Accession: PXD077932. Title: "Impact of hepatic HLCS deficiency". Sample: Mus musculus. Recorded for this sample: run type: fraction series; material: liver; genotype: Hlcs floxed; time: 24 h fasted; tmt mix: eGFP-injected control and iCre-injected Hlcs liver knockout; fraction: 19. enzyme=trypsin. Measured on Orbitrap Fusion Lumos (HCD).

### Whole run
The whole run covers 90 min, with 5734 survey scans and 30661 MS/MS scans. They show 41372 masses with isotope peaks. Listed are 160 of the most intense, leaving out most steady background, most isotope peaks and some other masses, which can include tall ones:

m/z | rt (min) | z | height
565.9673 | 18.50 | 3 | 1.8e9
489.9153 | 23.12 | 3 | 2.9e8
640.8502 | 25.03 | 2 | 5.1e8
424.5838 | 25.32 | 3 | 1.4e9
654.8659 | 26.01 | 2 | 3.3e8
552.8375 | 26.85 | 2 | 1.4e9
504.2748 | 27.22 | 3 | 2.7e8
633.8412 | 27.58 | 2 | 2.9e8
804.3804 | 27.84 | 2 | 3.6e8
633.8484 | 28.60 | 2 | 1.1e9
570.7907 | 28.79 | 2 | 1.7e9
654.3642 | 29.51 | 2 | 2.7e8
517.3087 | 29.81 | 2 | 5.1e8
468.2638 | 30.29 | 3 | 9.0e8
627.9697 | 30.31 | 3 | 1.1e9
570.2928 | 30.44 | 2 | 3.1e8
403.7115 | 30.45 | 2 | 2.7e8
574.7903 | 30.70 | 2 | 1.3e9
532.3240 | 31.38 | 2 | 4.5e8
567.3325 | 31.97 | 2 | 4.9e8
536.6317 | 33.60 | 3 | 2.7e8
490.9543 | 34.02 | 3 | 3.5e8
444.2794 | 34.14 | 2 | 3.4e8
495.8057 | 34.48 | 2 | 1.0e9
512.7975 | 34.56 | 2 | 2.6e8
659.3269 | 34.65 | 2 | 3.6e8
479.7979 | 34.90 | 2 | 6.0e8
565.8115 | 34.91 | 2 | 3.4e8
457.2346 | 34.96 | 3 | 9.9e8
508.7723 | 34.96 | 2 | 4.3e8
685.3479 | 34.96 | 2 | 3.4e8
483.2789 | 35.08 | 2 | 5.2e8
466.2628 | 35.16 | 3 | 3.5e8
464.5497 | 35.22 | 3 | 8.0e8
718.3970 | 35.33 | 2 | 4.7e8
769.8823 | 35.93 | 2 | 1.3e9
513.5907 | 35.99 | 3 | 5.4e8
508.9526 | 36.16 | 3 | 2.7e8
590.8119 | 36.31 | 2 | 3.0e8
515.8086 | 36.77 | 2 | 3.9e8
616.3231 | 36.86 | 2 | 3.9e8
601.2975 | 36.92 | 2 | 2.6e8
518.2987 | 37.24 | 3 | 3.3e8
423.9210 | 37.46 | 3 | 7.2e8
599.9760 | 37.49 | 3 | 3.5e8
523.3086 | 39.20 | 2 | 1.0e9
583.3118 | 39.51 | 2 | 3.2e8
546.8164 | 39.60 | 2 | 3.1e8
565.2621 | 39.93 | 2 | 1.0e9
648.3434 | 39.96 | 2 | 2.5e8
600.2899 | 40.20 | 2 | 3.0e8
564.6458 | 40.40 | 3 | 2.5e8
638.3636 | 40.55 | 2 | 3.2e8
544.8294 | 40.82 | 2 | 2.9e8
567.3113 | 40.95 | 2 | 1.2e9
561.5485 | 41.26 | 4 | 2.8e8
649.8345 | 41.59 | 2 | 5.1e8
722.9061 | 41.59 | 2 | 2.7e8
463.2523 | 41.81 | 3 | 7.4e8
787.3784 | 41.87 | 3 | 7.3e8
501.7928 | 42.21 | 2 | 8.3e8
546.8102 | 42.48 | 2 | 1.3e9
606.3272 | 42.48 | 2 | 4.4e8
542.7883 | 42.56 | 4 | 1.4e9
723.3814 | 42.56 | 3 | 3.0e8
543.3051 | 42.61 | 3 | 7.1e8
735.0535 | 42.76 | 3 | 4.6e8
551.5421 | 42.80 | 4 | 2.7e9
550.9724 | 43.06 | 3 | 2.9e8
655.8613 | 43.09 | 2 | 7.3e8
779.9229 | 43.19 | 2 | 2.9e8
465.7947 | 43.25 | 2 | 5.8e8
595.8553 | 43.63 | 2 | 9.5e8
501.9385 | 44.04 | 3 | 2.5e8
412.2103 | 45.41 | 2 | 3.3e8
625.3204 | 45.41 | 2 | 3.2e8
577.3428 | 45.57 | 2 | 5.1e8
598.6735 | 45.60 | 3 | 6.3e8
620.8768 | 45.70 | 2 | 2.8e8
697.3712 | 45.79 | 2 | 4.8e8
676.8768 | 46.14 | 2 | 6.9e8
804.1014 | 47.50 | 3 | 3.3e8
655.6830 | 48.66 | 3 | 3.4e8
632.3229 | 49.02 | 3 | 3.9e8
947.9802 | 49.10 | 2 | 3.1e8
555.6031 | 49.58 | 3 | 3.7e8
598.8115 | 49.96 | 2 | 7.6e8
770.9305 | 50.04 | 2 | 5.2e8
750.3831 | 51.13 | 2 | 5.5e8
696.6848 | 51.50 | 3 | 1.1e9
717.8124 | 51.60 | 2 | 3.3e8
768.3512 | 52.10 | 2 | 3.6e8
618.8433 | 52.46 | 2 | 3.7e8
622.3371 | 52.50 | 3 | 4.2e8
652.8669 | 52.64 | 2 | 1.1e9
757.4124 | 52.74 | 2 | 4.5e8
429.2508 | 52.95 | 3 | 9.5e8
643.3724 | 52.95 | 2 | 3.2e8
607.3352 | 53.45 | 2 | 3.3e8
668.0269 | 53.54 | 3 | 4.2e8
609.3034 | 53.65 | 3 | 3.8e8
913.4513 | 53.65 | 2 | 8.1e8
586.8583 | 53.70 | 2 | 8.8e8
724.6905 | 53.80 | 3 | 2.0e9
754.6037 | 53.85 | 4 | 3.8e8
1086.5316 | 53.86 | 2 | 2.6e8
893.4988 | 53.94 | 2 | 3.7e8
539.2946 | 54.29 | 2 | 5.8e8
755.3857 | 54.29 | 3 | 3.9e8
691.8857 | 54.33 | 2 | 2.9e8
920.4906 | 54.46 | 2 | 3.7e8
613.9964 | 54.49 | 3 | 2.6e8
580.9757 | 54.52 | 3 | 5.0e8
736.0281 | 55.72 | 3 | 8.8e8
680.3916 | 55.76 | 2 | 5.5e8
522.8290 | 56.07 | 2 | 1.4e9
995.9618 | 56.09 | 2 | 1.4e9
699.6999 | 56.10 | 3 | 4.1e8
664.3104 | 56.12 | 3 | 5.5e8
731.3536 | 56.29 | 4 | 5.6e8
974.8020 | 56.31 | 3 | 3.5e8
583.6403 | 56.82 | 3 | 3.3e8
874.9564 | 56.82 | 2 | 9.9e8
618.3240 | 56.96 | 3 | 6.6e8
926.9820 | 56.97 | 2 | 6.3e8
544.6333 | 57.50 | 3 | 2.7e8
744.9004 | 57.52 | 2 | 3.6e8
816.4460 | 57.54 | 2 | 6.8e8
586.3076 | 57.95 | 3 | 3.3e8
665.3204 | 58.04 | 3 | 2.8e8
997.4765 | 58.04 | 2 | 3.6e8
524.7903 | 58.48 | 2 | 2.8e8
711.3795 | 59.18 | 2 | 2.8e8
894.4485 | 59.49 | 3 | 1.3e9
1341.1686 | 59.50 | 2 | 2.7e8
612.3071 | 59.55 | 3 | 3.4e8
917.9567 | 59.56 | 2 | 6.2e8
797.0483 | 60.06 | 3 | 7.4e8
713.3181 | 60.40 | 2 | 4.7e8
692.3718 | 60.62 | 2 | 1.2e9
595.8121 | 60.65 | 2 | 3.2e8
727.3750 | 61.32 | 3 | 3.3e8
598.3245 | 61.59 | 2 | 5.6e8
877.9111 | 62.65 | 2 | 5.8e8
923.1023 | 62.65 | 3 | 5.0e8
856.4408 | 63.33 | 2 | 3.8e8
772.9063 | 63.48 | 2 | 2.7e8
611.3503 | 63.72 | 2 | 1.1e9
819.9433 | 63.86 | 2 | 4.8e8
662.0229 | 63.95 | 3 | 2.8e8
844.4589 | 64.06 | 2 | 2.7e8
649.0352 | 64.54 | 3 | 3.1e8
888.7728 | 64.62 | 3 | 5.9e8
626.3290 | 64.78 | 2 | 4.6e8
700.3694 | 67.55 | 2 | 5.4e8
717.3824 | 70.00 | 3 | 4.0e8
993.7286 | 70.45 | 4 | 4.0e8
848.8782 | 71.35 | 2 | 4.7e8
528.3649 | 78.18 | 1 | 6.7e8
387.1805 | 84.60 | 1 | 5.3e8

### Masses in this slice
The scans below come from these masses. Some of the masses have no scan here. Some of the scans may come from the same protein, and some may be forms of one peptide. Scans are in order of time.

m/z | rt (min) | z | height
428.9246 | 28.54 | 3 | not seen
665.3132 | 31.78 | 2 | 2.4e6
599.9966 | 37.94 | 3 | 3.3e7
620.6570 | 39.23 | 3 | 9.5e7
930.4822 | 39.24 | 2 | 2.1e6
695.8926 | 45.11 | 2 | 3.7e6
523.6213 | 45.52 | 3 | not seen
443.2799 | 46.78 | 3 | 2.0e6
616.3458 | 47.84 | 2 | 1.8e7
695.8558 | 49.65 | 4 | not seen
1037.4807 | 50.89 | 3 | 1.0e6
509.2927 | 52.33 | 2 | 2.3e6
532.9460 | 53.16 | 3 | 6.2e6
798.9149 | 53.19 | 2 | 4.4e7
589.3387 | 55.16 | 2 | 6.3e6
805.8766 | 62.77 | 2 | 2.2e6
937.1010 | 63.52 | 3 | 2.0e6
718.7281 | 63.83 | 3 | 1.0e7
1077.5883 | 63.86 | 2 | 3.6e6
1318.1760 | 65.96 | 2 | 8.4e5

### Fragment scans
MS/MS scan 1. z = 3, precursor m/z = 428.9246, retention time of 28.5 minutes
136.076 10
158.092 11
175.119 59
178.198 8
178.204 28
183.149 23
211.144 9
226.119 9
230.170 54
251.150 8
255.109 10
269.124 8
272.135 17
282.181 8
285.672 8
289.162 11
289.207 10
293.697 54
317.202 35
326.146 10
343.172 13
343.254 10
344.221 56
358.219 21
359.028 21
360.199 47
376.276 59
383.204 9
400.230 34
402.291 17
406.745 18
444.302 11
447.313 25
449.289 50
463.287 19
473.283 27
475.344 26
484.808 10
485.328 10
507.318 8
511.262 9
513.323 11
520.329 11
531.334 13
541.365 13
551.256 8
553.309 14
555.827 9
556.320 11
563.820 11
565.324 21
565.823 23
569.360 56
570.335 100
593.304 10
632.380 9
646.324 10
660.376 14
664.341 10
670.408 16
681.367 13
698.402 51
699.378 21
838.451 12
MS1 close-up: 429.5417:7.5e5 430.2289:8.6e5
Sequence: [TMT6plex]-SIREPIANR, almost certain, 99%
Source protein: NAD kinase 2, mitochondrial (Nadk2, Q8C5H8)
Ions assigned: 175.119 y1; 289.162 y2; 360.199 y3; 473.283 y4; 570.335 y5; 285.672 y5++; 699.378 y6; 317.202 b1; 293.697 b3++; 358.219 b4++; 406.745 b5++; 463.287 b6++; 555.827 b8++; 158.092 y1-NH3; 272.135 y2-NH3; 343.172 y3-NH3; 553.309 y5-NH3; 681.367 y6-H2O; 838.451 y7-NH3; 569.360 b3-NH3; 698.402 b4-NH3; 289.207 a1; 402.291 a2; 183.149 internal PI-CO; 211.144 internal PI; 282.181 internal PIA; 383.204 internal REP; 230.170 cleaved tag

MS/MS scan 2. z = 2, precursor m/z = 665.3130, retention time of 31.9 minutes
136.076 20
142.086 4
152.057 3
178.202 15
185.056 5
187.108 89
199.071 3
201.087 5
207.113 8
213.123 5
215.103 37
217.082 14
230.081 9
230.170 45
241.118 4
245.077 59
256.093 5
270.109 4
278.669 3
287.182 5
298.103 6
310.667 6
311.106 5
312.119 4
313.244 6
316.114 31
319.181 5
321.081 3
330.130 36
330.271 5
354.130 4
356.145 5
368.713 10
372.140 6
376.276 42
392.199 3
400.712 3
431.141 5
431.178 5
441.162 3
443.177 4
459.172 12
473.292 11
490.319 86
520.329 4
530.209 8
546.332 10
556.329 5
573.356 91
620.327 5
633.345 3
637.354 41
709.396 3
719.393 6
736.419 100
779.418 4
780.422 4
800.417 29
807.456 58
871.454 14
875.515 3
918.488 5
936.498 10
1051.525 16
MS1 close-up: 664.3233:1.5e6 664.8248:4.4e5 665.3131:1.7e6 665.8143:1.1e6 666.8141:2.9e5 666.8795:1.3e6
Sequence: DVDEAYM[Oxidation]NK[TMT6plex], almost certain, 99%
Source protein: Keratin, type II cytoskeletal 8 (Krt8, P11679) (or a close relative)
Ions assigned: 376.276 y1; 490.319 y2; 637.354 y3; 800.417 y4; 400.712 y4++; 871.454 y5; 215.103 b2; 330.130 b3; 459.172 b4; 530.209 b5; 473.292 y2-NH3; 573.356 y3-CH4SO; 620.327 y3-NH3; 736.419 y4-CH4SO; 368.713 y4-CH4SO++; 392.199 y4-NH3++; 807.456 y5-CH4SO; 936.498 y6-CH4SO; 1051.525 y7-CH4SO; 312.119 b3-H2O; 441.162 b4-H2O; 187.108 a2; 431.178 a4; 201.087 internal EA; 217.082 internal DE-CO; 245.077 internal DE; 298.103 internal DEA-H2O; 311.106 internal YM[Oxidation]; 316.114 internal DEA; 136.076 immonium Y; 230.170 cleaved tag

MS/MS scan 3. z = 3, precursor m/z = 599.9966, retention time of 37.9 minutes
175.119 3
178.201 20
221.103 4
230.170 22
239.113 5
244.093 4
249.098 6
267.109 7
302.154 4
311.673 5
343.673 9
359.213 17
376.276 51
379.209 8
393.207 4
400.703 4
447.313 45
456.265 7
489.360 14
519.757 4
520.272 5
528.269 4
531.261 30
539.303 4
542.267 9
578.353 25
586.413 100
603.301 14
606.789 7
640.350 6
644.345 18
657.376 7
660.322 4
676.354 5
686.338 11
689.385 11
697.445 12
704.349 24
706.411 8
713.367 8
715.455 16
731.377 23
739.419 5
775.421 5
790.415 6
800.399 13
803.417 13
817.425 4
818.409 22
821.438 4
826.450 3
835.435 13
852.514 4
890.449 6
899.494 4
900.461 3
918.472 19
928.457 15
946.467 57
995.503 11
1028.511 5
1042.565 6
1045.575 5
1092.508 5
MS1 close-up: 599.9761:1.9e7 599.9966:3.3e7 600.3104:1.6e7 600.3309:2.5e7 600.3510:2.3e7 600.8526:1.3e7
Sequence: [TMT6plex]-GEDLSSQHEPLK[TMT6plex], almost certain, 99%
Source protein: Solute carrier organic anion transporter family member 2B1 (Slco2b1, Q8BXB6)
Ions assigned: 376.276 y1; 489.360 y2; 586.413 y3; 715.455 y4; 852.514 y5; 531.261 b3; 644.345 b4; 731.377 b5; 818.409 b6; 946.467 b7; 542.267 b8++; 606.789 b9++; 697.445 y4-H2O; 713.367 b5-H2O; 800.399 b6-H2O; 928.457 b7-H2O; 790.415 a6; 918.472 a7; 899.494 prec++; 239.113 internal HE-CO; 249.098 internal HE-H2O; 267.109 internal HE; 230.170 cleaved tag
Likely also present: [TMT6plex]-EPM[Oxidation]TVSSDQMAK[TMT6plex], charge 3, m/z 599.98; its peaks: 447.313 y2; 456.265 b2; 578.353 y3; 603.301 b3; 704.349 b4; 706.411 y4; 803.417 b5; 821.438 y5; 890.449 b6; 995.503 y7; 1092.508 b8

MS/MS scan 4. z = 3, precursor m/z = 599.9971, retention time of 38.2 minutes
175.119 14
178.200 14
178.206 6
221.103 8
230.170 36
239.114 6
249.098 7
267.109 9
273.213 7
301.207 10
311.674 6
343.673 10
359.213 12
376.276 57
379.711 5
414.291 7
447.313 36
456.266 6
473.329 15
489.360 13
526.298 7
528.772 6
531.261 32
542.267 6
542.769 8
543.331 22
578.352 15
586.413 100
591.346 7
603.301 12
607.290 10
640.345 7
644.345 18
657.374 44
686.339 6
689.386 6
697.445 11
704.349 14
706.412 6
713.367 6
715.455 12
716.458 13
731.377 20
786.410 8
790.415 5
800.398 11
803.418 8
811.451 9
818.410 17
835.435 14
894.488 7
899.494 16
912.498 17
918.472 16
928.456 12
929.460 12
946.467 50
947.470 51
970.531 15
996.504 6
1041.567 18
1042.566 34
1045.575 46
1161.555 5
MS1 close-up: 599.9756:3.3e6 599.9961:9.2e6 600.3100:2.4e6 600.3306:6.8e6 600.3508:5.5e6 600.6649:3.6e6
Same precursor as scan 3 and at about the same time. Shared peaks include that scan's b5, b6, b7, b8++, y1, y2, y3 and y4.
Sequence: [TMT6plex]-GEDLSSQHEPLK[TMT6plex], almost certain, 99%
Source protein: Solute carrier organic anion transporter family member 2B1 (Slco2b1, Q8BXB6)
Ions assigned: 376.276 y1; 489.360 y2; 586.413 y3; 715.455 y4; 531.261 b3; 644.345 b4; 731.377 b5; 818.410 b6; 946.467 b7; 542.267 b8++; 697.445 y4-H2O; 713.367 b5-H2O; 800.398 b6-H2O; 928.456 b7-H2O; 790.415 a6; 918.472 a7; 899.494 prec++; 230.170 cleaved tag; 929.460 b7-H2O M+1; 947.470 b7 M+1
Likely also present: [TMT6plex]-EPM[Oxidation]TVSSDQMAK[TMT6plex], charge 3, m/z 599.98; its peaks: 447.313 y2; 456.266 b2; 578.352 y3; 603.301 b3; 704.349 b4; 706.412 y4; 803.418 b5

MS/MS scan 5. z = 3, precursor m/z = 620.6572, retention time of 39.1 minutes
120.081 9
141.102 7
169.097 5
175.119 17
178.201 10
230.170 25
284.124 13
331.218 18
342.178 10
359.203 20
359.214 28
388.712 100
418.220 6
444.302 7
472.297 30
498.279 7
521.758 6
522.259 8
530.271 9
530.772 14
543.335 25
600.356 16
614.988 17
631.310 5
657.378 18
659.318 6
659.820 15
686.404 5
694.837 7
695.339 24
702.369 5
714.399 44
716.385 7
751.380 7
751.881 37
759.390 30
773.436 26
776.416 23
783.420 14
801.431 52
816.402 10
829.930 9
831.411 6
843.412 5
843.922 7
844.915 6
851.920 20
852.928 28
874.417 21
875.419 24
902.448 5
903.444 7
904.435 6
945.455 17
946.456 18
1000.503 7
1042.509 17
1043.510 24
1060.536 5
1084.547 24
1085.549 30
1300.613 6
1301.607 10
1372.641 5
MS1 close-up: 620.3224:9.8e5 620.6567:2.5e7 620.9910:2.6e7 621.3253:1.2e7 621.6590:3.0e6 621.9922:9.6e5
Sequence: [TMT6plex]-ELAGGGSPADGGFRPSR, almost certain, 99%
Source protein: NAD kinase 2, mitochondrial (Nadk2, Q8C5H8)
Ions assigned: 175.119 y1; 359.203 y3; 776.416 y7; 388.712 y7++; 530.271 y10++; 659.318 y14++; 694.837 y15++; 359.214 b1; 472.297 b2; 543.335 b3; 600.356 b4; 657.378 b5; 714.399 b6; 801.431 b7; 1084.547 b10; 751.380 b14++; 342.178 y3-NH3; 498.279 y4-NH3; 702.369 y6-NH3; 759.390 y7-NH3; 874.417 y8-NH3; 945.455 y9-NH3; 1042.509 y10-NH3; 521.758 y10-NH3++; 1300.613 y14-NH3; 783.420 b7-H2O; 331.218 a1; 444.302 a2; 686.404 a6; 773.436 a7; 141.102 internal PA-CO; 169.097 internal PA; 284.124 internal PAD; 418.220 internal GGFR; 120.081 immonium F; 230.170 cleaved tag; 522.259 y10-NH3++ M+1; 946.456 y9-NH3 M+1; 1085.549 b10 M+1; 1301.607 y14-NH3 M+1

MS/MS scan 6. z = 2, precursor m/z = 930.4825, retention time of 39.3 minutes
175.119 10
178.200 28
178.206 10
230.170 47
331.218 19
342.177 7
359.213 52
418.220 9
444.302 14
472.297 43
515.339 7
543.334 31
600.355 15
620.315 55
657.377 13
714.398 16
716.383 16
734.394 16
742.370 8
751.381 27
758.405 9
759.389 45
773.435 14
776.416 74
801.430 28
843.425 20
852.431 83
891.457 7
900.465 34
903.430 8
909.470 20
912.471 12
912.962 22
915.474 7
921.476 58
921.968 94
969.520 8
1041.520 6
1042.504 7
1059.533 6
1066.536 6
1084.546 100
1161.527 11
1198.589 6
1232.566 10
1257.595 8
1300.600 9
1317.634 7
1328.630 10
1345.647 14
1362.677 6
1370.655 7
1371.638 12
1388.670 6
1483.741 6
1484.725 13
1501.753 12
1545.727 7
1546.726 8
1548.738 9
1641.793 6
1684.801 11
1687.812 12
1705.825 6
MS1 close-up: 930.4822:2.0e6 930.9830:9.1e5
The same neutral mass as scan 5, in a different charge state and at about the same time. Recurring here: scan 5's b4, b5, b6, b7, b10, b14++, y1 and y7.
Sequence: [TMT6plex]-ELAGGGSPADGGFRPSR, almost certain, 99%
Source protein: NAD kinase 2, mitochondrial (Nadk2, Q8C5H8)
Ions assigned: 175.119 y1; 776.416 y7; 1059.533 y10; 1317.634 y14; 1388.670 y15; 359.213 b1; 472.297 b2; 543.334 b3; 600.355 b4; 657.377 b5; 714.398 b6; 801.430 b7; 969.520 b9; 1084.546 b10; 1198.589 b12; 1345.647 b13; 1501.753 b14; 751.381 b14++; 843.425 b16++; 342.177 y3-NH3; 758.405 y7-H2O; 759.389 y7-NH3; 1041.520 y10-H2O; 1042.504 y10-NH3; 1300.600 y14-NH3; 1370.655 y15-H2O; 1371.638 y15-NH3; 1066.536 b10-H2O; 1483.741 b14-H2O; 1484.725 b14-NH3; 331.218 a1; 444.302 a2; 515.339 a3; 773.435 a7; 921.476 prec-H2O++; 921.968 prec-NH3++; 418.220 internal GGFR; 230.170 cleaved tag

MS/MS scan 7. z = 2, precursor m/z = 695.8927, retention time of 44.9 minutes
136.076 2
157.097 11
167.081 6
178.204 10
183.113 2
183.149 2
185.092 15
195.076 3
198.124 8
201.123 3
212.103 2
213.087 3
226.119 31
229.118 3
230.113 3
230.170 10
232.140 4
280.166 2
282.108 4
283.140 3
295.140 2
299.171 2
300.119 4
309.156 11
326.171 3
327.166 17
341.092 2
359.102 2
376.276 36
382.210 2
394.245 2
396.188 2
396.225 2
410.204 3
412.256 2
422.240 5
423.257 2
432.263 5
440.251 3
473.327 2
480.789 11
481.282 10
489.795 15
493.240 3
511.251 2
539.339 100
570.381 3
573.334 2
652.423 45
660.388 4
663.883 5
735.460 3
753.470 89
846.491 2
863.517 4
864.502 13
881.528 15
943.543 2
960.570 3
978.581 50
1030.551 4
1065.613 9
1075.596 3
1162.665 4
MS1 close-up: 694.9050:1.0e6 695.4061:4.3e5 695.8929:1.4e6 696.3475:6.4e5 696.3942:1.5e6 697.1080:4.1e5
Sequence: LDPSPQTIYK[TMT6plex], almost certain, 99%
Source protein: Eukaryotic translation initiation factor 4 gamma 2 (Eif4g2, Q62448)
Ions assigned: 376.276 y1; 539.339 y2; 652.423 y3; 753.470 y4; 881.528 y5; 978.581 y6; 489.795 y6++; 1065.613 y7; 1162.665 y8; 229.118 b2; 326.171 b3; 735.460 y4-H2O; 863.517 y5-H2O; 864.502 y5-NH3; 432.263 y5-H2O++; 960.570 y6-H2O; 480.789 y6-H2O++; 481.282 y6-NH3++; 201.123 a2; 157.097 internal PS-CO; 167.081 internal PS-H2O; 185.092 internal PS; 198.124 internal PQ-CO; 212.103 internal QT-H2O; 213.087 internal DP; 226.119 internal PQ; 230.113 internal QT; 282.108 internal DPS-H2O; 300.119 internal DPS; 309.156 internal PQT-H2O; 327.166 internal PQT; 410.204 internal PSPQ; 440.251 internal PQTI; 511.251 internal PSPQT; 136.076 immonium Y; 230.170 cleaved tag

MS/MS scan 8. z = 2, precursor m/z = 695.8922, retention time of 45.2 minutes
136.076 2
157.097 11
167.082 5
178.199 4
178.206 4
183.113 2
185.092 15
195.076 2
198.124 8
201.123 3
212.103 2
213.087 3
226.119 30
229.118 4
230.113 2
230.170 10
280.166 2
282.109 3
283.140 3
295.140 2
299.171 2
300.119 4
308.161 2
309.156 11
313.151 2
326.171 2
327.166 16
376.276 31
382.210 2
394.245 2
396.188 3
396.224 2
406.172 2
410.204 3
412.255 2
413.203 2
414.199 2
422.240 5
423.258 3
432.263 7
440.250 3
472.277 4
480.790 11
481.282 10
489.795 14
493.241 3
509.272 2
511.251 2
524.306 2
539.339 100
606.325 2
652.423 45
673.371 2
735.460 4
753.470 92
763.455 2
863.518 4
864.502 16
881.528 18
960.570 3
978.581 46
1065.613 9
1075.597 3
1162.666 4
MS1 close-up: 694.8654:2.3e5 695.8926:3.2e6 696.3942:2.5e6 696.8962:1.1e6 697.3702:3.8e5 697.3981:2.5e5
The same precursor as scan 7 and at about the same time. Shared peaks include scan 7's y2, y3, y4, y5, y6, y6++, y7 and y8.
Sequence: LDPSPQTIYK[TMT6plex], almost certain, 99%
Source protein: Eukaryotic translation initiation factor 4 gamma 2 (Eif4g2, Q62448)
Ions assigned: 376.276 y1; 539.339 y2; 652.423 y3; 753.470 y4; 881.528 y5; 978.581 y6; 489.795 y6++; 1065.613 y7; 1162.666 y8; 229.118 b2; 326.171 b3; 413.203 b4; 735.460 y4-H2O; 863.518 y5-H2O; 864.502 y5-NH3; 432.263 y5-H2O++; 960.570 y6-H2O; 480.790 y6-H2O++; 481.282 y6-NH3++; 524.306 y7-H2O++; 308.161 b3-H2O; 201.123 a2; 157.097 internal PS-CO; 167.082 internal PS-H2O; 185.092 internal PS; 198.124 internal PQ-CO; 212.103 internal QT-H2O; 213.087 internal DP; 226.119 internal PQ; 230.113 internal QT; 282.109 internal DPS-H2O; 295.140 internal SPQ-H2O; 300.119 internal DPS; 309.156 internal PQT-H2O; 313.151 internal SPQ; 327.166 internal PQT; 410.204 internal PSPQ; 414.199 internal SPQT; 440.250 internal PQTI; 511.251 internal PSPQT; 136.076 immonium Y; 230.170 cleaved tag

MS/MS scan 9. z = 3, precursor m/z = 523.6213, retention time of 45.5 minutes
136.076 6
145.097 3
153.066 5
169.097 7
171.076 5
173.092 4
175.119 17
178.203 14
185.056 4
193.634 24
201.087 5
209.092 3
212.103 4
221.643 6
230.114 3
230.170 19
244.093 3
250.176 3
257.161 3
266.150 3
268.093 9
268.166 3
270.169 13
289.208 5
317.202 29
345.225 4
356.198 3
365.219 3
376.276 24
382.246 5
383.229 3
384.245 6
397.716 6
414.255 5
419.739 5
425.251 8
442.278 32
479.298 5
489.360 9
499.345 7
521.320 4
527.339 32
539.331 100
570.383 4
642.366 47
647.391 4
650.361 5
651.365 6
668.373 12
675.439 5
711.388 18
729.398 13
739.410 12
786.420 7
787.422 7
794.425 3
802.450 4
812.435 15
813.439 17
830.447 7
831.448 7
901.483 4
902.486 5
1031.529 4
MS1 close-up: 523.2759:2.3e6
Sequence: [TMT6plex]-SPLDSTAEPPAVR, almost certain, 99%
Source protein: SEC24 homolog C, COPII coat complex component (Sec24c, G3X972)
Ions assigned: 175.119 y1; 345.225 y3; 442.278 y4; 221.643 y4++; 539.331 y5; 270.169 y5++; 668.373 y6; 739.410 y7; 317.202 b1; 414.255 b2; 527.339 b3; 642.366 b4; 729.398 b5; 830.447 b6; 901.483 b7; 257.161 y2-NH3; 425.251 y4-NH3; 650.361 y6-H2O; 711.388 b5-H2O; 812.435 b6-H2O; 289.208 a1; 499.345 a3; 802.450 a6; 145.097 internal TA-CO; 169.097 internal PA; 173.092 internal TA; 201.087 internal AE; 266.150 internal PPA; 268.166 internal PAV; 365.219 internal PPAV; 230.170 cleaved tag; 831.448 b6 M+1

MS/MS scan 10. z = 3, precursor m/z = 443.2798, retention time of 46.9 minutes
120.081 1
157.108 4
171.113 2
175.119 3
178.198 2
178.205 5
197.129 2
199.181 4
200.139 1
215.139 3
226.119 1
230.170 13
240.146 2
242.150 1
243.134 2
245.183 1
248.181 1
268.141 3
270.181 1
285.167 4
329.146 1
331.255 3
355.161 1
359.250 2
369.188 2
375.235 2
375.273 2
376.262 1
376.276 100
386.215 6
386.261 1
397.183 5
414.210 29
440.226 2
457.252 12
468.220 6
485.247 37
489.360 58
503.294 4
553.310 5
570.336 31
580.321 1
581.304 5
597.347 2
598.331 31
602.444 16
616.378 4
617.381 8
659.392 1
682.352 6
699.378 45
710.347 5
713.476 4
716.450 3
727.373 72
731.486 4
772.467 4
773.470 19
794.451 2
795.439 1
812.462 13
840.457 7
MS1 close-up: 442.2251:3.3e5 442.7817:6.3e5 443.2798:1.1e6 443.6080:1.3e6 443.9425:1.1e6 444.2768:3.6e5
Sequence: not identified

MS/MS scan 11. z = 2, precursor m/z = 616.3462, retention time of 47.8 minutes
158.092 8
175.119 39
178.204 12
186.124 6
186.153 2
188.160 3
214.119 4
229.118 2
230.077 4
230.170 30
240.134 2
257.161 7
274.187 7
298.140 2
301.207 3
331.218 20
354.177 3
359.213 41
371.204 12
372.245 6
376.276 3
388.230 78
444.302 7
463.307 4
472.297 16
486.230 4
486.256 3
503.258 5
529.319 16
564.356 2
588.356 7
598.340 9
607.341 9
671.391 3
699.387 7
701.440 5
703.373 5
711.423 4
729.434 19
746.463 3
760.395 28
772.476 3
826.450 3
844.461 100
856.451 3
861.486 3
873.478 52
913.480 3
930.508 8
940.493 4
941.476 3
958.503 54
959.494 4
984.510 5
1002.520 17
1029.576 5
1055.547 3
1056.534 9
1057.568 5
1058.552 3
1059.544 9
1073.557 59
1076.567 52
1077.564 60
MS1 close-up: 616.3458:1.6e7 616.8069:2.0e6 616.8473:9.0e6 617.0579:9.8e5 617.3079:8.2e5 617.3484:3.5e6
Sequence: [TMT6plex]-ELGSLDNVR, almost certain, 99%
Source protein: Biliverdin reductase A (Blvra, Q9CY64)
Ions assigned: 175.119 y1; 274.187 y2; 388.230 y3; 503.258 y4; 703.373 y6; 760.395 y7; 873.478 y8; 359.213 b1; 472.297 b2; 529.319 b3; 729.434 b5; 844.461 b6; 958.503 b7; 1057.568 b8; 158.092 y1-NH3; 257.161 y2-NH3; 371.204 y3-NH3; 486.230 y4-NH3; 856.451 y8-NH3; 598.340 b4-H2O; 711.423 b5-H2O; 826.450 b6-H2O; 940.493 b7-H2O; 941.476 b7-NH3; 331.218 a1; 444.302 a2; 701.440 a5; 930.508 a7; 1029.576 a8; 607.341 prec-H2O++; 186.124 internal NV-CO; 214.119 internal NV; 229.118 internal LD; 230.077 internal DN; 230.170 cleaved tag

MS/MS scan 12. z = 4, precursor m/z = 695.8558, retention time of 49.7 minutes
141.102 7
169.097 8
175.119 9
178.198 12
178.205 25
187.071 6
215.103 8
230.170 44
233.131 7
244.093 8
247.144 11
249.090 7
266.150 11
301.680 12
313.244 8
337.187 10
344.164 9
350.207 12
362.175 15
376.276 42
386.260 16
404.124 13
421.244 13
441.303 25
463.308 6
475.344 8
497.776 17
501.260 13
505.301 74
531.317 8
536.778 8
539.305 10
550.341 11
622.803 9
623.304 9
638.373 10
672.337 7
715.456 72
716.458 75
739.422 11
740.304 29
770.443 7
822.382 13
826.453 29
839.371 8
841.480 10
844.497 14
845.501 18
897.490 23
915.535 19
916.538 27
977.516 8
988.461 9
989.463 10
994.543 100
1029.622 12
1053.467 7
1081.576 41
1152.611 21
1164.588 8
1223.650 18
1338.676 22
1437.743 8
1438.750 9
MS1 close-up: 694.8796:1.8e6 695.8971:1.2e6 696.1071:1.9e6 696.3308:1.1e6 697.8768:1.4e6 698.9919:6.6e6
Sequence: M[Oxidation]K[TMT6plex]PPAAC[Carbamidomethyl]AGDVVDAASPASTVNHLR, almost certain, 98%
Source protein: Thimet oligopeptidase (Thop1, Q8C1A5)
Ions assigned: 175.119 y1; 539.305 y4; 638.373 y5; 739.422 y6; 247.144 y6+++; 826.453 y7; 897.490 y8; 994.543 y9; 497.776 y9++; 1081.576 y10; 1152.611 y11; 1223.650 y12; 1338.676 y13; 1437.743 y14; 505.301 b2; 301.680 b3++; 350.207 b4++; 770.443 b5; 841.480 b6; 421.244 b6++; 501.260 b7++; 536.778 b8++; 622.803 b10++; 672.337 b11++; 977.516 y9-NH3; 441.303 b2-CH4SO; 141.102 internal PA-CO; 169.097 internal PA; 187.071 internal DA; 215.103 internal DV; 244.093 internal AGD; 266.150 internal PPA; 337.187 internal PPAA; 404.124 internal C[Carbamidomethyl]AGD; 230.170 cleaved tag; 623.304 b10++ M+1; 1438.750 y14 M+1

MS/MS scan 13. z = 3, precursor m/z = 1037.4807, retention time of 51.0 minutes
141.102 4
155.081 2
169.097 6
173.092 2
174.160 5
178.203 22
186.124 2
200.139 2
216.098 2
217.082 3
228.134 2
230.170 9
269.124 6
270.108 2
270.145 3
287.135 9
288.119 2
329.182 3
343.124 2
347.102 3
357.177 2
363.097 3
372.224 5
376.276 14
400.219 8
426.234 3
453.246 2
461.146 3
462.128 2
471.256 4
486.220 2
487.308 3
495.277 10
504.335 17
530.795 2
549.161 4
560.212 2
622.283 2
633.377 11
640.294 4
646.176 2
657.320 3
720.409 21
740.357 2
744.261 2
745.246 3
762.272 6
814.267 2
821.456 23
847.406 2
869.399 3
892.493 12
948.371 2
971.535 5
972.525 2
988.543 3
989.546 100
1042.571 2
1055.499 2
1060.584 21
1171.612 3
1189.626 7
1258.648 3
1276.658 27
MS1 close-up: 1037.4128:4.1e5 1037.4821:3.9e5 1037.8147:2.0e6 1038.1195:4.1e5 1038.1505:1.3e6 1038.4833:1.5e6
Sequence: ATNLAGETESVSDC[Carbamidomethyl]ADNVSEAPATSEQK[TMT6plex], almost certain, 99%
Source protein: Lipopolysaccharide-responsive and beige-like anchor protein (Lrba, Q9ESE1)
Ions assigned: 376.276 y1; 504.335 y2; 633.377 y3; 720.409 y4; 821.456 y5; 892.493 y6; 989.546 y7; 495.277 y7++; 1060.584 y8; 530.795 y8++; 1189.626 y9; 1276.658 y10; 173.092 b2; 287.135 b3; 400.219 b4; 471.256 b5; 657.320 b7; 487.308 y2-NH3; 971.535 y7-H2O; 972.525 y7-NH3; 1042.571 y8-H2O; 1171.612 y9-H2O; 1258.648 y10-H2O; 155.081 b2-H2O; 269.124 b3-H2O; 270.108 b3-NH3; 453.246 b5-H2O; 640.294 b7-NH3; 740.357 b8-H2O; 869.399 b9-H2O; 1055.499 b11-H2O; 372.224 a4; 141.102 internal AP-CO; 169.097 internal AP; 200.139 internal NL-CO; 216.098 internal TN; 217.082 internal ES; 228.134 internal NL; 270.145 internal PAT; 288.119 internal GET; 329.182 internal TNL; 347.102 internal DC[Carbamidomethyl]A; 357.177 internal PATS; 363.097 internal SDC[Carbamidomethyl]; 461.146 internal C[Carbamidomethyl]ADN; 462.128 internal DC[Carbamidomethyl]AD; 486.220 internal PATSE; 230.170 cleaved tag

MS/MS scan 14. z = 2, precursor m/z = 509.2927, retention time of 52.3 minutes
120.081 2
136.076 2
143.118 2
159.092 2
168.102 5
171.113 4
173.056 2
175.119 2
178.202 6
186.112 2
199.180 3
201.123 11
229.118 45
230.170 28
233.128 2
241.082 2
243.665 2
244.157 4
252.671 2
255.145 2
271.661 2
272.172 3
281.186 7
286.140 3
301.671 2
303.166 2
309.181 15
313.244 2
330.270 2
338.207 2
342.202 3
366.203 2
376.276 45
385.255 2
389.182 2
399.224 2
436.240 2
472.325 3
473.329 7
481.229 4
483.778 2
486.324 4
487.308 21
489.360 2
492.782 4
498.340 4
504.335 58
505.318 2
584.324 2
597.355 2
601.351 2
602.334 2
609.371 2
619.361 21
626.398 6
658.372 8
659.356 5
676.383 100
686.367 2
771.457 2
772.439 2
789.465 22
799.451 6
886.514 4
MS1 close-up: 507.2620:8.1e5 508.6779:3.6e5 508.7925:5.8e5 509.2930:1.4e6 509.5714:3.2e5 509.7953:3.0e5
Sequence: LDIGNEK[TMT6plex], almost certain, 98%
Source protein: Ankyrin repeat domain-containing protein 27 (Ankrd27, Q3UMR0)
Ions assigned: 376.276 y1; 505.318 y2; 619.361 y3; 676.383 y4; 789.465 y5; 229.118 b2; 342.202 b3; 399.224 b4; 487.308 y2-H2O; 601.351 y3-H2O; 602.334 y3-NH3; 658.372 y4-H2O; 659.356 y4-NH3; 771.457 y5-H2O; 772.439 y5-NH3; 201.123 a2; 143.118 internal IG-CO; 171.113 internal IG; 286.140 internal DIG; 230.170 cleaved tag

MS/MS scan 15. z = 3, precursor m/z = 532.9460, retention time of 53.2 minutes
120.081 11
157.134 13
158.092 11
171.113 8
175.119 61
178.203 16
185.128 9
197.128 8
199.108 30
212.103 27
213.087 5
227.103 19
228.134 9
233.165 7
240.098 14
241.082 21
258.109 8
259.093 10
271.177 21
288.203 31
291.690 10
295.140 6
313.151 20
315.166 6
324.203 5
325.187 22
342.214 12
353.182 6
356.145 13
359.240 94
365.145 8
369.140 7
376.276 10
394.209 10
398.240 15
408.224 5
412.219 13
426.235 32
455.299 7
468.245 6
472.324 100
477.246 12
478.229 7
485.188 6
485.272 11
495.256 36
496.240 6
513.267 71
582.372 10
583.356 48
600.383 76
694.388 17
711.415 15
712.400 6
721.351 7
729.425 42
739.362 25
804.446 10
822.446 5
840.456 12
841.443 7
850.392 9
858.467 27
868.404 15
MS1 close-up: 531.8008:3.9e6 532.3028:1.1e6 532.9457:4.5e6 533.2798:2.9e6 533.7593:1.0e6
Sequence: TPNLSPEEEQLALR, highly likely, 95%
Source protein: Urocanate hydratase (Uroc1, Q8VC12)
Ions assigned: 175.119 y1; 288.203 y2; 359.240 y3; 472.324 y4; 600.383 y5; 729.425 y6; 858.467 y7; 199.108 b2; 313.151 b3; 426.235 b4; 513.267 b5; 739.362 b7; 868.404 b8; 158.092 y1-NH3; 271.177 y2-NH3; 342.214 y3-NH3; 455.299 y4-NH3; 583.356 y5-NH3; 711.415 y6-H2O; 712.400 y6-NH3; 840.456 y7-H2O; 841.443 y7-NH3; 295.140 b3-H2O; 408.224 b4-H2O; 495.256 b5-H2O; 496.240 b5-NH3; 721.351 b7-H2O; 850.392 b8-H2O; 171.113 a2; 398.240 a4; 485.272 a5; 157.134 internal LA-CO; 185.128 internal LA; 212.103 internal PN; 227.103 internal PE; 228.134 internal NL; 240.098 internal EQ-H2O; 241.082 internal EE-H2O; 258.109 internal EQ; 259.093 internal EE; 315.166 internal NLS; 325.187 internal PNL; 356.145 internal PEE; 412.219 internal PNLS; 485.188 internal PEEE

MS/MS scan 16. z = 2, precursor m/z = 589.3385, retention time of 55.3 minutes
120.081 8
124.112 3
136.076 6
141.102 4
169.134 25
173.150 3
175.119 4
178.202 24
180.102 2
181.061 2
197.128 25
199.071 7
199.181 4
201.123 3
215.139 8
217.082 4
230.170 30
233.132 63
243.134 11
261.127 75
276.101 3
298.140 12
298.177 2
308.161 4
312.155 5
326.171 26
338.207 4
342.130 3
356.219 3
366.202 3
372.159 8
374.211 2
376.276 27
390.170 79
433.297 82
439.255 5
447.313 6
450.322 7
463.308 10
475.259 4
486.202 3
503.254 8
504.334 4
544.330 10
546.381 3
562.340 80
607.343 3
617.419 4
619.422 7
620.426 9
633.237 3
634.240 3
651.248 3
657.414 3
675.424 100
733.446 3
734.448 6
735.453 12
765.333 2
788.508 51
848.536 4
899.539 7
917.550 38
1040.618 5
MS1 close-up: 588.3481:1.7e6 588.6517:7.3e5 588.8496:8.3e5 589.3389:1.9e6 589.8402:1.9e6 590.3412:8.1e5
Sequence: M[Oxidation]LEILEGK[TMT6plex], almost certain, 99%
Source protein: Eukaryotic translation initiation factor 4 gamma 2 (Eif4g2, Q62448)
Ions assigned: 376.276 y1; 433.297 y2; 562.340 y3; 675.424 y4; 788.508 y5; 917.550 y6; 261.127 b2; 390.170 b3; 503.254 b4; 544.330 y3-H2O; 657.414 y4-H2O; 899.539 y6-H2O; 197.128 b2-CH4SO; 326.171 b3-CH4SO; 372.159 b3-H2O; 439.255 b4-CH4SO; 233.132 a2; 475.259 a4; 215.139 internal LE-CO; 243.134 internal LE; 338.207 internal LEI-H2O; 356.219 internal LEI; 230.170 cleaved tag

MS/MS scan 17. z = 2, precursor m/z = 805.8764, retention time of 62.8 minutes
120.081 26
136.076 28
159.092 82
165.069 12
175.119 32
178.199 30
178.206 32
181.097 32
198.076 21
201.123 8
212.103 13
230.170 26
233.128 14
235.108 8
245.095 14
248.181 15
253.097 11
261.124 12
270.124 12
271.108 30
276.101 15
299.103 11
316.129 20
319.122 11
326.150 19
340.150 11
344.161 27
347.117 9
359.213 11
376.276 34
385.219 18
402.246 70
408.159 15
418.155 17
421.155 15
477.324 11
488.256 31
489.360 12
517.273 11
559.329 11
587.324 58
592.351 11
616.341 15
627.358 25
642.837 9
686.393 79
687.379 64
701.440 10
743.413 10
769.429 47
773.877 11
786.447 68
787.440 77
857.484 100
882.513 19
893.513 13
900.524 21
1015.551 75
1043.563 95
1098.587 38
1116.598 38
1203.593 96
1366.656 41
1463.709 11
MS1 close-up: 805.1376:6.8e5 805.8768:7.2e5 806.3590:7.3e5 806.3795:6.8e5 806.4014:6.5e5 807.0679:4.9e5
Sequence: M[Oxidation]PYC[Carbamidomethyl]WAVAVDNLR, almost certain, 98%
Source protein: NAD kinase 2, mitochondrial (Nadk2, Q8C5H8)
Ions assigned: 175.119 y1; 402.246 y3; 517.273 y4; 616.341 y5; 687.379 y6; 786.447 y7; 857.484 y8; 1043.563 y9; 1203.593 y10; 1366.656 y11; 1463.709 y12; 245.095 b2; 408.159 b3; 385.219 y3-NH3; 181.097 b2-CH4SO; 344.161 b3-CH4SO; 773.877 prec-CH4SO++; 233.128 internal PY-CO; 261.124 internal PY; 319.122 internal C[Carbamidomethyl]W-CO; 347.117 internal C[Carbamidomethyl]W; 418.155 internal C[Carbamidomethyl]WA; 421.155 internal PYC[Carbamidomethyl]; 136.076 immonium Y; 159.092 immonium W

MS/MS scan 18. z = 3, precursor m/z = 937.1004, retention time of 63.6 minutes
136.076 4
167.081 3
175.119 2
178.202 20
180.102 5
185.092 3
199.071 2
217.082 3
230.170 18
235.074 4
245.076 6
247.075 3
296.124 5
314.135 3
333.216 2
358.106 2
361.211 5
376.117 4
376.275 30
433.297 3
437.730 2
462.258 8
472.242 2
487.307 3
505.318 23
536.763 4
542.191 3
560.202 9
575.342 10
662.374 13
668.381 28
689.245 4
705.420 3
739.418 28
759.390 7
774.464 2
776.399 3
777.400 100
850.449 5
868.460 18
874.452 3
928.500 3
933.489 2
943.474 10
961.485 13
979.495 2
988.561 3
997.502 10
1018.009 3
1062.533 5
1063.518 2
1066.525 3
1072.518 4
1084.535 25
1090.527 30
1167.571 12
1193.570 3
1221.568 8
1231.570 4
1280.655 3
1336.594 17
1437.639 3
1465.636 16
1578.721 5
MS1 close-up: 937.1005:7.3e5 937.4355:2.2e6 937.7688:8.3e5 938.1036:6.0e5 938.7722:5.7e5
Sequence: [TMT6plex]-MTLSDPSEMDELM[Oxidation]SEEAYEK[TMT6plex], almost certain, 99%
Source protein: Glycine cleavage system H protein, mitochondrial (Gcsh, Q91WK5)
Ions assigned: 376.275 y1; 505.318 y2; 668.381 y3; 739.418 y4; 868.460 y5; 997.502 y6; 1084.535 y7; 1231.570 y8; 361.211 b1; 462.258 b2; 575.342 b3; 662.374 b4; 777.400 b5; 874.452 b6; 961.485 b7; 1090.527 b8; 1221.568 b9; 1336.594 b10; 1465.636 b11; 1578.721 b12; 487.307 y2-H2O; 850.449 y5-H2O; 979.495 y6-H2O; 1066.525 y7-H2O; 1167.571 y8-CH4SO; 1280.655 y9-CH4SO; 759.390 b5-H2O; 943.474 b7-H2O; 1072.518 b8-H2O; 333.216 a1; 933.489 a7; 1062.533 a8; 1193.570 a9; 1437.639 a11; 167.081 internal PS-H2O; 185.092 internal PS; 199.071 internal SE-H2O; 217.082 internal SE; 235.074 internal M[Oxidation]S; 245.076 internal DE; 247.075 internal MD; 296.124 internal PSE-H2O; 314.135 internal PSE; 358.106 internal EMD-H2O; 376.117 internal EMD; 560.202 internal PSEMD; 689.245 internal PSEMDE; 136.076 immonium Y; 230.170 cleaved tag

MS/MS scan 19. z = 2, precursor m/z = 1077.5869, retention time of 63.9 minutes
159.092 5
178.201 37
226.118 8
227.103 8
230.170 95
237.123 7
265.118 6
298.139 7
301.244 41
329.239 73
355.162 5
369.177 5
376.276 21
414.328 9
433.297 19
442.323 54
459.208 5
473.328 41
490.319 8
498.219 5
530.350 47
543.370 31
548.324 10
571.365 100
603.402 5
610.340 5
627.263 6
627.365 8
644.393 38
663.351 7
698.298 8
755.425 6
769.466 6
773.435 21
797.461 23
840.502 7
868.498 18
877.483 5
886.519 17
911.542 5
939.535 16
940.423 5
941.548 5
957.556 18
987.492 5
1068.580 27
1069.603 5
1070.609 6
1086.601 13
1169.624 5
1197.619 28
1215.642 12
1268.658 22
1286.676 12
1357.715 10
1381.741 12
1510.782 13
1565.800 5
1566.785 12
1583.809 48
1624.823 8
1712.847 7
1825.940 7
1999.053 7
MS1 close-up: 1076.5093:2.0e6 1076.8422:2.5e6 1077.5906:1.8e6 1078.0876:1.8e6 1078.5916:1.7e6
Sequence: [TMT6plex]-VLEPEAAEEALENGPK[TMT6plex], almost certain, 99%
Source protein: Golgi resident protein GCP60 (Acbd3, Q8BMP6)
Ions assigned: 376.276 y1; 473.328 y2; 530.350 y3; 644.393 y4; 773.435 y5; 886.519 y6; 957.556 y7; 1086.601 y8; 1215.642 y9; 1286.676 y10; 1357.715 y11; 1583.809 y13; 1712.847 y14; 1825.940 y15; 329.239 b1; 442.323 b2; 571.365 b3; 797.461 b5; 868.498 b6; 939.535 b7; 1068.580 b8; 1197.619 b9; 1268.658 b10; 1381.741 b11; 1510.782 b12; 1624.823 b13; 627.365 y4-NH3; 755.425 y5-H2O; 1565.800 y13-H2O; 1566.785 y13-NH3; 301.244 a1; 414.328 a2; 543.370 a3; 769.466 a5; 840.502 a6; 911.542 a7; 1169.624 a9; 227.103 internal EP; 298.139 internal PEA; 369.177 internal PEAA; 498.219 internal PEAAE; 627.263 internal PEAAEE; 230.170 cleaved tag

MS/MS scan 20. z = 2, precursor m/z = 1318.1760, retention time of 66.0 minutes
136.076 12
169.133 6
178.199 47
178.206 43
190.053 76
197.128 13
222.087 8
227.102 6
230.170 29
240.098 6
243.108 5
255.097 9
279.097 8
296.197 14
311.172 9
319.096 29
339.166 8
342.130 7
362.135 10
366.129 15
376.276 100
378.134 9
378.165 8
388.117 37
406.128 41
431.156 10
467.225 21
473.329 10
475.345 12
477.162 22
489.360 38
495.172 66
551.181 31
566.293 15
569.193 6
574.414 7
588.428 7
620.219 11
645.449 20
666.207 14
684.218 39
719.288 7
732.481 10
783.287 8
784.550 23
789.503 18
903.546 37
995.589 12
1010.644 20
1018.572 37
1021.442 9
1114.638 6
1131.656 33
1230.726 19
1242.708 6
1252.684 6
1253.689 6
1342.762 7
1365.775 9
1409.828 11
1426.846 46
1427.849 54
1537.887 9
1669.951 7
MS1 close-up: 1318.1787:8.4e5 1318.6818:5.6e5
Sequence: [Acetyl]-M[Oxidation]ESYDVIANQPVVIDNGSGVIK[TMT6plex], almost certain, 99%
Source protein: Alpha-centractin (Actr1a, P61164)
Ions assigned: 376.276 y1; 489.360 y2; 588.428 y3; 645.449 y4; 732.481 y5; 789.503 y6; 903.546 y7; 1018.572 y8; 1131.656 y9; 1230.726 y10; 1426.846 y12; 190.053 b1; 319.096 b2; 406.128 b3; 569.193 b4; 684.218 b5; 783.287 b6; 1114.638 y9-NH3; 1409.828 y12-NH3; 1537.887 y13-NH3; 255.097 b2-CH4SO; 342.130 b3-CH4SO; 388.117 b3-H2O; 551.181 b4-H2O; 620.219 b5-CH4SO; 666.207 b5-H2O; 719.288 b6-CH4SO; 378.134 a3; 169.133 internal PV-CO; 197.128 internal PV; 243.108 internal NQ; 279.097 internal YD; 296.197 internal PVV; 366.129 internal SYD; 378.165 internal YDV; 495.172 internal ESYD; 136.076 immonium Y; 230.170 cleaved tag; 1427.849 y12 M+1

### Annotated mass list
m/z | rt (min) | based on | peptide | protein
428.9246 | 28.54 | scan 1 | [TMT6plex]-SIREPIANR | Nadk2
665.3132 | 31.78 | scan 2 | DVDEAYM[Oxidation]NK[TMT6plex] | Krt8 (or a close relative)
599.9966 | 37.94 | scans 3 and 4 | [TMT6plex]-GEDLSSQHEPLK[TMT6plex] | Slco2b1
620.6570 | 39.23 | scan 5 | [TMT6plex]-ELAGGGSPADGGFRPSR | Nadk2
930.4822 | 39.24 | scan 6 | [TMT6plex]-ELAGGGSPADGGFRPSR | Nadk2
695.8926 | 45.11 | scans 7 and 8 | LDPSPQTIYK[TMT6plex] | Eif4g2
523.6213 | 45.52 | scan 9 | [TMT6plex]-SPLDSTAEPPAVR | Sec24c
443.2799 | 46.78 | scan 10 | not assigned | -
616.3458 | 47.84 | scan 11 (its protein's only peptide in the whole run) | [TMT6plex]-ELGSLDNVR | Blvra (rests on one peptide)
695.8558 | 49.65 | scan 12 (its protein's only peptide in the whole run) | M[Oxidation]K[TMT6plex]PPAAC[Carbamidomethyl]AGDVVDAASPASTVNHLR | Thop1 (rests on one peptide)
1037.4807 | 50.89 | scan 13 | ATNLAGETESVSDC[Carbamidomethyl]ADNVSEAPATSEQK[TMT6plex] | Lrba
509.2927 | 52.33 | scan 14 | LDIGNEK[TMT6plex] | Ankrd27
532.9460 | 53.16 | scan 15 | TPNLSPEEEQLALR | Uroc1
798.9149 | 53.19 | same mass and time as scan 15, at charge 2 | TPNLSPEEEQLALR | Uroc1
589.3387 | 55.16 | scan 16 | M[Oxidation]LEILEGK[TMT6plex] | Eif4g2
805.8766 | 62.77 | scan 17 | M[Oxidation]PYC[Carbamidomethyl]WAVAVDNLR | Nadk2
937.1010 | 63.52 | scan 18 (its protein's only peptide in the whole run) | [TMT6plex]-MTLSDPSEMDELM[Oxidation]SEEAYEK[TMT6plex] | Gcsh (rests on one peptide)
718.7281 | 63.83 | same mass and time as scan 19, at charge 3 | [TMT6plex]-VLEPEAAEEALENGPK[TMT6plex] | Acbd3
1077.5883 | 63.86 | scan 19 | [TMT6plex]-VLEPEAAEEALENGPK[TMT6plex] | Acbd3
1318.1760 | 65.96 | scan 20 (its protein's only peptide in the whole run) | [Acetyl]-M[Oxidation]ESYDVIANQPVVIDNGSGVIK[TMT6plex] | Actr1a (rests on one peptide)

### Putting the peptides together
- Scans 1, 5, 6 and 17: 3 peptides of NAD kinase 2, mitochondrial (Nadk2, Q8C5H8). These scans cover residues 42-58, 276-288 and 386-394 of its 452 residues.
- Scans 7, 8 and 16: 2 peptides of Eukaryotic translation initiation factor 4 gamma 2 (Eif4g2, Q62448). These scans cover residues 714-721 and 742-751 of its 906 residues.